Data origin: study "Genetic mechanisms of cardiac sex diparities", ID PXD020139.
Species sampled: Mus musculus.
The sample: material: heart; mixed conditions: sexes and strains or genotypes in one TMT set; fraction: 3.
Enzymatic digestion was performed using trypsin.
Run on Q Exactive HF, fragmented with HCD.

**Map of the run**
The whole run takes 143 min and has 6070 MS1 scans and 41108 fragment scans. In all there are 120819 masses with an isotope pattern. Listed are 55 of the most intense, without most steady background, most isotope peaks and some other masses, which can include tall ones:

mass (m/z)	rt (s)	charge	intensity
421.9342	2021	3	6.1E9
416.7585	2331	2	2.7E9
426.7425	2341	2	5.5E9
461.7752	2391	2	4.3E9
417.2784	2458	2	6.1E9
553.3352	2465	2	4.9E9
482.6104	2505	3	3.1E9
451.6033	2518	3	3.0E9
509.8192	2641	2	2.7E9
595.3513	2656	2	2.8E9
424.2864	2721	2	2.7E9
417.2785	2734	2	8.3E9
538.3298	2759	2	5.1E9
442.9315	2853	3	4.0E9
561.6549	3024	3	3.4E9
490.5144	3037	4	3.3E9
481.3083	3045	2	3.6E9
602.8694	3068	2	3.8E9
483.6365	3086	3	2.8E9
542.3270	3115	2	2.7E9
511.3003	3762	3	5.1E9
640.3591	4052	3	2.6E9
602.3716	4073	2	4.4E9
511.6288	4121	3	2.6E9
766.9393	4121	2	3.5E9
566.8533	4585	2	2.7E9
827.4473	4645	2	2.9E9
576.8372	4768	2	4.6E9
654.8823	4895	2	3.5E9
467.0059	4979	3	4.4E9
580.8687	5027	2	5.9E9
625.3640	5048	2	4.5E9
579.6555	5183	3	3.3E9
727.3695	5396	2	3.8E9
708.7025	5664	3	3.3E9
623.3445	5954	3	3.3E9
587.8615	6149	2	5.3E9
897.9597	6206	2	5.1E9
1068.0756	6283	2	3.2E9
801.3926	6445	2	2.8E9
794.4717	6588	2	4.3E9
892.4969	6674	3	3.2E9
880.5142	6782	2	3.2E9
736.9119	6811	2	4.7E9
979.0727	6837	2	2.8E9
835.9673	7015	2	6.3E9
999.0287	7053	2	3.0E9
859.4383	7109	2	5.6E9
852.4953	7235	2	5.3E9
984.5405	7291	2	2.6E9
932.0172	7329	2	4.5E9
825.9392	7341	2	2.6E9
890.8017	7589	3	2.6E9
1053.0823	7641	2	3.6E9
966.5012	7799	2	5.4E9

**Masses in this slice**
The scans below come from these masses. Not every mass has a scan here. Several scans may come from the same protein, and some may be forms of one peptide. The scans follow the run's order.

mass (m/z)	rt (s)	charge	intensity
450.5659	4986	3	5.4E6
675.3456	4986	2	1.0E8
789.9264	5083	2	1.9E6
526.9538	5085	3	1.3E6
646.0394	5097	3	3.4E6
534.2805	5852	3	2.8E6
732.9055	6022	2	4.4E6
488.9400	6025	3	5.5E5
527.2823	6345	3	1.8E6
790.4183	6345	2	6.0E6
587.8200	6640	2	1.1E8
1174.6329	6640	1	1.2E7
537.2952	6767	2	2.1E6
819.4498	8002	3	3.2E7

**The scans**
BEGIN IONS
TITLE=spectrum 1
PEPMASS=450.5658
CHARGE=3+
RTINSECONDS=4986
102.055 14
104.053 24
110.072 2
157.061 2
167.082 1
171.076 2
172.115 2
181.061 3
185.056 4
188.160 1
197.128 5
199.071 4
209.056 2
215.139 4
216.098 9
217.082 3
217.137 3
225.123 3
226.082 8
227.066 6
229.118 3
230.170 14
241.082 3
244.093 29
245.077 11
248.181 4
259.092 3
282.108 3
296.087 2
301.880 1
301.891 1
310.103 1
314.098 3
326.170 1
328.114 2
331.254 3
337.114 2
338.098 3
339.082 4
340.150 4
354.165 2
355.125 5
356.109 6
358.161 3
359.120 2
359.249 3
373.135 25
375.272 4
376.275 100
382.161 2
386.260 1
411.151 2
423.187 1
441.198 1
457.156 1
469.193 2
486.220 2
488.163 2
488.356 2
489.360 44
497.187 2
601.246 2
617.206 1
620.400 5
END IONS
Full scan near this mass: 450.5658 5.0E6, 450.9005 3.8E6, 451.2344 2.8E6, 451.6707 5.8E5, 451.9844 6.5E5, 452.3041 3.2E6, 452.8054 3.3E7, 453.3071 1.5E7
Explained peaks: 376.275: y1 +K(+229.16); 489.360: y2 +I; 620.400: y3 +M; 244.093: b2 +NE; 373.135: b3 +E; 486.220: b4 +I; 601.246: b5 +D; 359.249: y1-17; 226.082: b2-18; 227.066: b2-17; 355.125: b3-18; 356.109: b3-17; 469.193: b4-17; 216.098: a2; 217.082: internal DE-28; 229.118: internal ID; 241.082: internal EE-18; 245.077: internal DE; 259.092: internal EE; 340.150: internal EID-18; 358.161: internal EID; 102.055: immonium E; 104.053: immonium M; 230.170: tag ion
Likeliest peptide: NEEIDEMIK(+229.16)
Confidence in the match: 99%
From: Myosin regulatory light chain 2, ventricular/cardiac muscle isoform (Myl2, P51667)

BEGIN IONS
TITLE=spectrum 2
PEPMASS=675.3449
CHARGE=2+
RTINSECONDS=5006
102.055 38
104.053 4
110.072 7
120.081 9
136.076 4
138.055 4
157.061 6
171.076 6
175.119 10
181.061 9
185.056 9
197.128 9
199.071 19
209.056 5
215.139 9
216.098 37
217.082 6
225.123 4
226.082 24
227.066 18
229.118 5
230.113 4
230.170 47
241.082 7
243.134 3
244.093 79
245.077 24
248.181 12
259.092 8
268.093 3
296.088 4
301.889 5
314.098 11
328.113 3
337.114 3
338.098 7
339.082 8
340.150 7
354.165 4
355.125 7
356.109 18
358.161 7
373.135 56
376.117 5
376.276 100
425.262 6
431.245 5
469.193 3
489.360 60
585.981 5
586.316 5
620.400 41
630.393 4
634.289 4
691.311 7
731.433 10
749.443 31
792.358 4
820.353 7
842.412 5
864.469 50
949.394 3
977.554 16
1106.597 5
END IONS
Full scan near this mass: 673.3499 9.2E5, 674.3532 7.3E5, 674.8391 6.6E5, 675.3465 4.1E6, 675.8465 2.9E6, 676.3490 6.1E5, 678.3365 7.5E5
The same neutral mass as scan 1, in a different charge state and at about the same time. Shared peaks include scan 1's b2, b3, y1, y2 and y3.
Explained peaks: 376.276: y1 +K(+229.16); 489.360: y2 +I; 620.400: y3 +M; 749.443: y4 +E; 864.469: y5 +D; 977.554: y6 +I; 1106.597: y7 +E; 244.093: b2 +NE; 373.135: b3 +E; 731.433: y4-18; 226.082: b2-18; 227.066: b2-17; 355.125: b3-18; 356.109: b3-17; 469.193: b4-17; 216.098: a2; 215.139: internal EI-28; 217.082: internal DE-28; 225.123: internal EI-18; 229.118: internal ID; 241.082: internal EE-18; 243.134: internal EI; 245.077: internal DE; 259.092: internal EE; 340.150: internal EID-18; 358.161: internal EID; 376.117: internal DEM; 102.055: immonium E; 104.053: immonium M; 230.170: tag ion
Likeliest peptide: NEEIDEMIK(+229.16)
Confidence in the match: 99%
From: Myosin regulatory light chain 2, ventricular/cardiac muscle isoform (Myl2, P51667)

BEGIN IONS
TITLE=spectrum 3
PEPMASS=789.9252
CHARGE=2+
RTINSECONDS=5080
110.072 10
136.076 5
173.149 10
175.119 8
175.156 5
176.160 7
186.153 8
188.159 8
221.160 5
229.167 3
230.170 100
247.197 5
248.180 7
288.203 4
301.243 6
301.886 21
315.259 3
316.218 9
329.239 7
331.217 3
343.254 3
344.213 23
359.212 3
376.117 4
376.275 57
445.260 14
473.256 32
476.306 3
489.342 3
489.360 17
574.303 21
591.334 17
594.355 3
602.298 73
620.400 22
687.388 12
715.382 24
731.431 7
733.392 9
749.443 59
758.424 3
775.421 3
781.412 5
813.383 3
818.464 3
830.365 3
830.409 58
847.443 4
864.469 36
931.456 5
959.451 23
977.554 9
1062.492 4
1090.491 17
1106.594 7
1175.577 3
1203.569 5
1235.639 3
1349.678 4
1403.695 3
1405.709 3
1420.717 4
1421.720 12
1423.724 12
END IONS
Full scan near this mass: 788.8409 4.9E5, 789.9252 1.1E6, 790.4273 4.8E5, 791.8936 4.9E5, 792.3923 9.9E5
Relative to scan 1, this peptide measures about 229.16 Da heavier. Recurring here: scan 1's y1, y2 and y3. Moved by the same mass: scan 1's b2 to 473.256, b3 to 602.298, b4 to 715.382, b5 to 830.409.
Explained peaks: 376.275: y1 +K(+229.16); 489.360: y2 +I; 620.400: y3 +M; 749.443: y4 +E; 864.469: y5 +D; 977.554: y6 +I; 1106.594: y7 +E; 1235.639: y8 +E; 344.213: b1 +(+229.16)-N; 473.256: b2 +E; 602.298: b3 +E; 715.382: b4 +I; 830.409: b5 +D; 959.451: b6 +E; 1090.491: b7 +M; 1203.569: b8 +I; 731.431: y4-18; 847.443: y5-17; 813.383: b5-17; 316.218: a1; 445.260: a2; 574.303: a3; 687.388: a4; 931.456: a6; 1062.492: a7; 1175.577: a8; 781.412: precursor-17^2; 376.117: internal DEM; 230.170: tag ion
Likeliest peptide: (+229.16)-NEEIDEMIK(+229.16)
Confidence in the match: 99%
From: Myosin regulatory light chain 2, ventricular/cardiac muscle isoform (Myl2, P51667)

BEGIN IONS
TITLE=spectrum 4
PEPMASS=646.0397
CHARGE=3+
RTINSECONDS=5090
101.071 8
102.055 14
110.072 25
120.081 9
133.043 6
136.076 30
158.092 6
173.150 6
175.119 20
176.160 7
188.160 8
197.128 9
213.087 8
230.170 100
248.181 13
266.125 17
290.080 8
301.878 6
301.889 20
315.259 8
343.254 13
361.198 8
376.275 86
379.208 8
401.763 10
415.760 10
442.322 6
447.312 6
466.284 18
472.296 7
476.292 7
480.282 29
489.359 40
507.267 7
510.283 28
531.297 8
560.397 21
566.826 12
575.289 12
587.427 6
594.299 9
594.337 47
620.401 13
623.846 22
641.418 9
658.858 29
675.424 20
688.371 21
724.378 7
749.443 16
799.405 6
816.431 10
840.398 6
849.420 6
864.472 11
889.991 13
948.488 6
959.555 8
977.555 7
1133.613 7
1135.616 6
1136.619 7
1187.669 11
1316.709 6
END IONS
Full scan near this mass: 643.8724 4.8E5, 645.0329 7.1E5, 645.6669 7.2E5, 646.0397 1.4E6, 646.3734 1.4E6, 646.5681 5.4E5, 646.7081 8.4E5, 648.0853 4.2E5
Against scan 3, this peptide measures about 357.26 Da heavier. Shared peaks include that scan's y1, y2, y3, y4, y5 and y6. Shifted by that mass: that scan's b3 to 959.555 (b4 here), b5 to 1187.669 (b6 here), b6 to 1316.709 (b7 here).
Explained peaks: 376.275: y1 +K(+229.16); 489.359: y2 +I; 620.401: y3 +M; 749.443: y4 +E; 864.472: y5 +D; 977.555: y6 +I; 587.427: b1 +(+229.16)-K(+229.16); 415.760: b3^2 +NE; 959.555: b4 +E; 480.282: b4^2; 1187.669: b6 +ID; 594.337: b6^2; 1316.709: b7 +E; 658.858: b7^2; 724.378: b8^2 +M; 102.055: immonium E; 230.170: tag ion
Likeliest peptide: (+229.16)-K(+229.16)NEEIDEMIK(+229.16)
Confidence in the match: 99%
From: Myosin regulatory light chain 2, ventricular/cardiac muscle isoform (Myl2, P51667)

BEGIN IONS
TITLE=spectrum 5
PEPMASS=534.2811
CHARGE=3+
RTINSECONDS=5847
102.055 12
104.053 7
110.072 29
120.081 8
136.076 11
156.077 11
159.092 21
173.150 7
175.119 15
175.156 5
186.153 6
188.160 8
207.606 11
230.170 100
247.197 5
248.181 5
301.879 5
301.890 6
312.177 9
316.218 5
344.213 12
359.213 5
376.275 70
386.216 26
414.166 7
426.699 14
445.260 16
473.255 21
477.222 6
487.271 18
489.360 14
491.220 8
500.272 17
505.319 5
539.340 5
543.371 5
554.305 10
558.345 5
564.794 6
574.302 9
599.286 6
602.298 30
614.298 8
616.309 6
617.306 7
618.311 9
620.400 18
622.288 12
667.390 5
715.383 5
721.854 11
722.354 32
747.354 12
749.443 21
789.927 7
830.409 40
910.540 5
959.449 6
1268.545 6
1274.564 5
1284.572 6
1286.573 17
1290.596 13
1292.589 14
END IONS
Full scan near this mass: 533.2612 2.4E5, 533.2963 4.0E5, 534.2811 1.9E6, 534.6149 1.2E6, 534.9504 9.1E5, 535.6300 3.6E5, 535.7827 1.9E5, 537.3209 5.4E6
Against scan 3, this peptide measures about 21.99 Da heavier. Recurring here: scan 3's b1, b2, b3, b4, y1, y2, y3 and y4.
Explained peaks: 376.275: y1 +K(+229.16); 489.360: y2 +I; 620.400: y3 +M; 749.443: y4 +E; 500.272: y6^2 +ID(+21.98); 564.794: y7^2 +E; 344.213: b1 +(+229.16)-N; 473.255: b2 +E; 602.298: b3 +E; 715.383: b4 +I; 316.218: a1; 445.260: a2; 574.302: a3; 102.055: immonium E; 104.053: immonium M; 230.170: tag ion
Likeliest peptide: (+229.16)-NEEIDEMIK(+229.16) + a sodium ion in place of a proton (+21.982 Da) (site open)
Confidence in the match: 90%
From: Myosin regulatory light chain 2, ventricular/cardiac muscle isoform (Myl2, P51667)

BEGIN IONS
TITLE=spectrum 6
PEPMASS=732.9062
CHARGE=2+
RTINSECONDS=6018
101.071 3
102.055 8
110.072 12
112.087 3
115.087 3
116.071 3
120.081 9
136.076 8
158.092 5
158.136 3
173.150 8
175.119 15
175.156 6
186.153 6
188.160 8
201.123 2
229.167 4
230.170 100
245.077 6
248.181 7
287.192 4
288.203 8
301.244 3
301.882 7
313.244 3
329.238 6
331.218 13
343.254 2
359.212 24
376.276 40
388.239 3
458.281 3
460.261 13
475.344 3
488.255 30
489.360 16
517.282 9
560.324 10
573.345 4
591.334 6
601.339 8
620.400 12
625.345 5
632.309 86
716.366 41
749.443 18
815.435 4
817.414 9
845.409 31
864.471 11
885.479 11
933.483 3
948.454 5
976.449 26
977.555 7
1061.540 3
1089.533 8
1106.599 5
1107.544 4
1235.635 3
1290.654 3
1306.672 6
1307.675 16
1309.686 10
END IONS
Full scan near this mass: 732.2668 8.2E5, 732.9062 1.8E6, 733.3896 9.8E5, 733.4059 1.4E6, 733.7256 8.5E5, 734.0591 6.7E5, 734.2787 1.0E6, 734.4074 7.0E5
Relative to scan 3, the neutral mass is about 114.04 Da lighter. The peaks in common include that scan's y1, y2, y3, y4, y5, y6 and y7. Shifted by that mass: that scan's b2 to 359.212 (b1 here), b3 to 488.255 (b2 here), b4 to 601.339 (b3 here), b5 to 716.366 (b4 here), b6 to 845.409 (b5 here).
Explained peaks: 376.276: y1 +K(+229.16); 489.360: y2 +I; 620.400: y3 +M; 749.443: y4 +E; 864.471: y5 +D; 977.555: y6 +I; 1106.599: y7 +E; 359.212: b1 +(+229.16)-E; 488.255: b2 +E; 601.339: b3 +I; 716.366: b4 +D; 845.409: b5 +E; 976.449: b6 +M; 1089.533: b7 +I; 331.218: a1; 460.261: a2; 573.345: a3; 817.414: a5; 948.454: a6; 1061.540: a7; 245.077: internal DE; 102.055: immonium E; 230.170: tag ion
Likeliest peptide: (+229.16)-EEIDEMIK(+229.16)
Confidence in the match: 99%
From: Myosin regulatory light chain 2, ventricular/cardiac muscle isoform (Myl2, P51667)

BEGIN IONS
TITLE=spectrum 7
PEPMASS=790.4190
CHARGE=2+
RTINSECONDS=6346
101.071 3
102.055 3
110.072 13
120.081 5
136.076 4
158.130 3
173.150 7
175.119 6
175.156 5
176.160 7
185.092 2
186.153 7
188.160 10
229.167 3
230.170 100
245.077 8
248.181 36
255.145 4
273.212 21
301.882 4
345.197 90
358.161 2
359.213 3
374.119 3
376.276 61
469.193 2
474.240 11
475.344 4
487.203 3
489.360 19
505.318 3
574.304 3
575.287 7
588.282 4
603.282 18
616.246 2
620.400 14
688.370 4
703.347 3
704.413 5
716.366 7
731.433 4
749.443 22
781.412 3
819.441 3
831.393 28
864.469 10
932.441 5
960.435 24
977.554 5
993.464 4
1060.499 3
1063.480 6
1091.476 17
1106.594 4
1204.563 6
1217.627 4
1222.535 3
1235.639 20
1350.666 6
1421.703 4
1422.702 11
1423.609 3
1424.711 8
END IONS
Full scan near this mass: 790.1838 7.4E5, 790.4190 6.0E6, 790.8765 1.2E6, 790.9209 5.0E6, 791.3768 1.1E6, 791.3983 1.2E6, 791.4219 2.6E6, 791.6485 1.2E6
Relative to scan 3, this peptide measures about 0.99 Da heavier. Shared peaks include scan 3's y1, y2, y3, y4, y5, y6, y7 and y8. Shifted by that mass: that scan's b1 to 345.197, b2 to 474.240, b3 to 603.282, b4 to 716.366, b5 to 831.393.
Explained peaks: 376.276: y1 +K(+229.16); 489.360: y2 +I; 620.400: y3 +M; 749.443: y4 +E; 864.469: y5 +D; 977.554: y6 +I; 1106.594: y7 +E; 1235.639: y8 +E; 345.197: b1 +(+229.16)-N(+0.98); 474.240: b2 +E; 603.282: b3 +E; 716.366: b4 +I; 831.393: b5 +D; 960.435: b6 +E; 1091.476: b7 +M; 1204.563: b8 +I; 731.433: y4-18; 1217.627: y8-18; 575.287: a3; 688.370: a4; 932.441: a6; 1063.480: a7; 781.412: precursor-18^2; 245.077: internal DE; 358.161: internal EID; 487.203: internal EEID; 102.055: immonium E; 230.170: tag ion
Likeliest peptide: (+229.16)-N(+0.98)EEIDEMIK(+229.16)
Confidence in the match: 99%
From: Myosin regulatory light chain 2, ventricular/cardiac muscle isoform (Myl2, P51667)

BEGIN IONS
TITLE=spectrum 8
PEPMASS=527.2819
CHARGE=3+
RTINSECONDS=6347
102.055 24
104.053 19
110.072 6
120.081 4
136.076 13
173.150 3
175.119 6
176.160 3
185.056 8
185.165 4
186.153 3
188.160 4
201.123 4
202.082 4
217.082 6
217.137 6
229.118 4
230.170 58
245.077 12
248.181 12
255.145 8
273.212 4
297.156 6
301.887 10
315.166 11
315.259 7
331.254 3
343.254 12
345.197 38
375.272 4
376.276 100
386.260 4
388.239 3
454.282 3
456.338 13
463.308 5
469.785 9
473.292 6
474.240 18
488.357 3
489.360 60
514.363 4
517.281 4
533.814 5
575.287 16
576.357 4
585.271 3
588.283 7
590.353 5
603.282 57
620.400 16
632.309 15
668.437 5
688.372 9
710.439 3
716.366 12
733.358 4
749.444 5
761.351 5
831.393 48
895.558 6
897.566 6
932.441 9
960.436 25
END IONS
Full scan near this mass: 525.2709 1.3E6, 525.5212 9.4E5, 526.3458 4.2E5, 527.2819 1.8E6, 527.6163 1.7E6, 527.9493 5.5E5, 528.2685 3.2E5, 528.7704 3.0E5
The same neutral mass as scan 7, in a different charge state and at about the same time. Recurring here: that scan's b3, b4, b5, b6, y1, y2, y3 and y4.
Explained peaks: 376.276: y1 +K(+229.16); 489.360: y2 +I; 620.400: y3 +M; 749.444: y4 +E; 345.197: b1 +(+229.16)-N(+0.98); 474.240: b2 +E; 603.282: b3 +E; 716.366: b4 +I; 831.393: b5 +D; 960.436: b6 +E; 585.271: b3-18; 575.287: a3; 688.372: a4; 932.441: a6; 201.123: internal ID-28; 217.082: internal DE-28; 229.118: internal ID; 245.077: internal DE; 102.055: immonium E; 104.053: immonium M; 230.170: tag ion
Likeliest peptide: (+229.16)-N(+0.98)EEIDEMIK(+229.16)
Confidence in the match: 99%
From: Myosin regulatory light chain 2, ventricular/cardiac muscle isoform (Myl2, P51667)

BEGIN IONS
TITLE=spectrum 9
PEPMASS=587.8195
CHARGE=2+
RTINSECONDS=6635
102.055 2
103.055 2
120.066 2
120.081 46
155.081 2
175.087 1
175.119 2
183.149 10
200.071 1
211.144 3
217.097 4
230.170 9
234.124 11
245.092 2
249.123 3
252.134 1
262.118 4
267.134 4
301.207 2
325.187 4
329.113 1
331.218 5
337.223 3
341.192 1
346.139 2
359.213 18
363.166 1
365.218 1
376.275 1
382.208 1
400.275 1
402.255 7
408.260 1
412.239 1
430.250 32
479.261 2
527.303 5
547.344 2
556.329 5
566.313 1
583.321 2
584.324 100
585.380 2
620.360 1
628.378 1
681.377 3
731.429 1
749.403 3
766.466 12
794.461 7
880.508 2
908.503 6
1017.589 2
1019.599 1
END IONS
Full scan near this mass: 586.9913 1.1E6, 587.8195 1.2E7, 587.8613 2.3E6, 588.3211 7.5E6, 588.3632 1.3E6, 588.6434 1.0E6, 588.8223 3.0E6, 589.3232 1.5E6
Explained peaks: 120.066: y1 +T; 267.134: y2 +F; 359.213: b1 +(+229.16)-E; 430.250: b2 +A; 527.303: b3 +P; 584.324: b4 +G; 681.377: b5 +P; 794.461: b6 +I; 908.503: b7 +N; 102.055: y1-18; 249.123: y2-18; 363.166: y3-18; 412.239: b2-18; 566.313: b4-18; 331.218: a1; 402.255: a2; 556.329: a4; 766.466: a6; 880.508: a7; 155.081: internal PG; 183.149: internal PI-28; 211.144: internal PI; 234.124: internal NF-28; 252.134: internal PGP; 262.118: internal NF; 325.187: internal PIN; 365.218: internal PGPI; 382.208: internal GPIN; 479.261: internal PGPIN; 120.081: immonium F; 230.170: tag ion
Likeliest peptide: (+229.16)-EAPGPINFT
Confidence in the match: 99%
From: Myosin regulatory light chain 2, ventricular/cardiac muscle isoform (Myl2, P51667) (or a close relative)

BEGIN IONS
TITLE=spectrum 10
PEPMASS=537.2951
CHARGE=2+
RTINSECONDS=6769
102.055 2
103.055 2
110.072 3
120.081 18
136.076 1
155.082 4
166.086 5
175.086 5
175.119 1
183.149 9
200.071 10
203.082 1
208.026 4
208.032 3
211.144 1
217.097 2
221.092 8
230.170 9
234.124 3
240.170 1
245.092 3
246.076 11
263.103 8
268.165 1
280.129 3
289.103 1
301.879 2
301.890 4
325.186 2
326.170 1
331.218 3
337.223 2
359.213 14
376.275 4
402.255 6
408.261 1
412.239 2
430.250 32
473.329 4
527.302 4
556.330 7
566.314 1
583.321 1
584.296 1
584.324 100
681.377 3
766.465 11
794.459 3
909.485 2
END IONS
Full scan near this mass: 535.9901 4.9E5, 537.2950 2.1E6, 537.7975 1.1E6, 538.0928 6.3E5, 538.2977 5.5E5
Compared with scan 9, this peptide measures about 101.05 Da lighter. Shared peaks include scan 9's b1, b2, b3, b4, b5 and b6. Shifted by that mass: scan 9's y2 to 166.086 (y1 here).
Explained peaks: 166.086: y1 +F; 280.129: y2 +N; 359.213: b1 +(+229.16)-E; 430.250: b2 +A; 527.302: b3 +P; 584.324: b4 +G; 681.377: b5 +P; 794.459: b6 +I; 263.103: y2-17; 412.239: b2-18; 566.314: b4-18; 331.218: a1; 402.255: a2; 556.330: a4; 766.465: a6; 155.082: internal PG; 183.149: internal PI-28; 211.144: internal PI; 268.165: internal GPI; 325.186: internal PIN; 102.055: immonium E; 120.081: immonium F; 230.170: tag ion
Likeliest peptide: (+229.16)-EAPGPINF
Confidence in the match: 99%
From: Myosin regulatory light chain 2, ventricular/cardiac muscle isoform (Myl2, P51667) (or a close relative)

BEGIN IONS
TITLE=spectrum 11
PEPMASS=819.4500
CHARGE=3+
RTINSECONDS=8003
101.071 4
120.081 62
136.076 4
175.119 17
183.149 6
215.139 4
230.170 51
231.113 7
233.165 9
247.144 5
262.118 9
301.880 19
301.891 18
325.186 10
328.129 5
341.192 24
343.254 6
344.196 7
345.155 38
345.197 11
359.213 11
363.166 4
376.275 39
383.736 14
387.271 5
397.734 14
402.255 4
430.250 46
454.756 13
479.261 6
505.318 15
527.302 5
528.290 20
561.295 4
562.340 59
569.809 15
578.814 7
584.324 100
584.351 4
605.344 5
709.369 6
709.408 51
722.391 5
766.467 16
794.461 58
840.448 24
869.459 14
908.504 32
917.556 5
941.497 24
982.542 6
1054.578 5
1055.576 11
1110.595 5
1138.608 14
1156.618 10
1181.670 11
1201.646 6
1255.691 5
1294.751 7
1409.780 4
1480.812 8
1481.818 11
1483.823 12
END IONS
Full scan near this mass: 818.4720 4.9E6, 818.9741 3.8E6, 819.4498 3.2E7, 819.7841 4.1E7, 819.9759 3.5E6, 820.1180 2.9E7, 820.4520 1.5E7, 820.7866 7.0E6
Relative to scan 9, this peptide measures about 1281.70 Da heavier. Recurring here: that scan's b1, b2, b3, b4, b6 and b7.
Explained peaks: 376.275: y1 +K(+229.16); 505.318: y2 +E; 562.340: y3 +G; 709.408: y4 +F; 840.448: y5 +M; 941.497: y6 +T; 1054.578: y7 +L; 1201.646: y8 +F; 359.213: b1 +(+229.16)-E; 430.250: b2 +A; 527.302: b3 +P; 584.324: b4 +G; 794.461: b6 +PI; 908.504: b7 +N; 1055.576: b8 +F; 1156.618: b9 +T; 1255.691: b10 +V; 1138.608: b9-18; 402.255: a2; 766.467: a6; 215.139: internal LT; 247.144: internal VF; 262.118: internal NF; 325.186: internal PIN; 345.155: internal NFT-18; 363.166: internal NFT; 479.261: internal PGPIN; 120.081: immonium F; 230.170: tag ion
Likeliest peptide: (+229.16)-EAPGPINFTVFLTMFGEK(+229.16)
Confidence in the match: 99%
From: Myosin regulatory light chain 2, ventricular/cardiac muscle isoform (Myl2, P51667) (or a close relative)

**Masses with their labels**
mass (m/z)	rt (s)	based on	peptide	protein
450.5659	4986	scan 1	NEEIDEMIK(+229.16)	Myl2
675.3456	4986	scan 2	NEEIDEMIK(+229.16)	Myl2
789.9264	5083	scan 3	(+229.16)-NEEIDEMIK(+229.16)	Myl2
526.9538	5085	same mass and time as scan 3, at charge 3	(+229.16)-NEEIDEMIK(+229.16)	Myl2
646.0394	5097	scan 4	(+229.16)-K(+229.16)NEEIDEMIK(+229.16)	Myl2
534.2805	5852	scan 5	(+229.16)-NEEIDEMIK(+229.16) + a sodium ion in place of a proton (+21.982 Da) (site open)	Myl2
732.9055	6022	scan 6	(+229.16)-EEIDEMIK(+229.16)	Myl2
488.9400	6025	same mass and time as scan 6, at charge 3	(+229.16)-EEIDEMIK(+229.16)	Myl2
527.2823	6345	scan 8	(+229.16)-N(+0.98)EEIDEMIK(+229.16)	Myl2
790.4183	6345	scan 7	(+229.16)-N(+0.98)EEIDEMIK(+229.16)	Myl2
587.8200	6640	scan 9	(+229.16)-EAPGPINFT	Myl2 (or a close relative)
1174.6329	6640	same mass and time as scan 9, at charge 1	(+229.16)-EAPGPINFT	Myl2 (or a close relative)
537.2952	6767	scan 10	(+229.16)-EAPGPINF	Myl2 (or a close relative)
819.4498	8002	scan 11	(+229.16)-EAPGPINFTVFLTMFGEK(+229.16)	Myl2 (or a close relative)

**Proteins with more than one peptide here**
- Scans 1, 2, 3, 4, 5, 6, 7, 8, 9, 10 and 11: 6 peptides of Myosin regulatory light chain 2, ventricular/cardiac muscle isoform (Myl2, P51667). These scans cover residues 62-89 of its 166 residues. 3 of the peptides could also come from a close relative.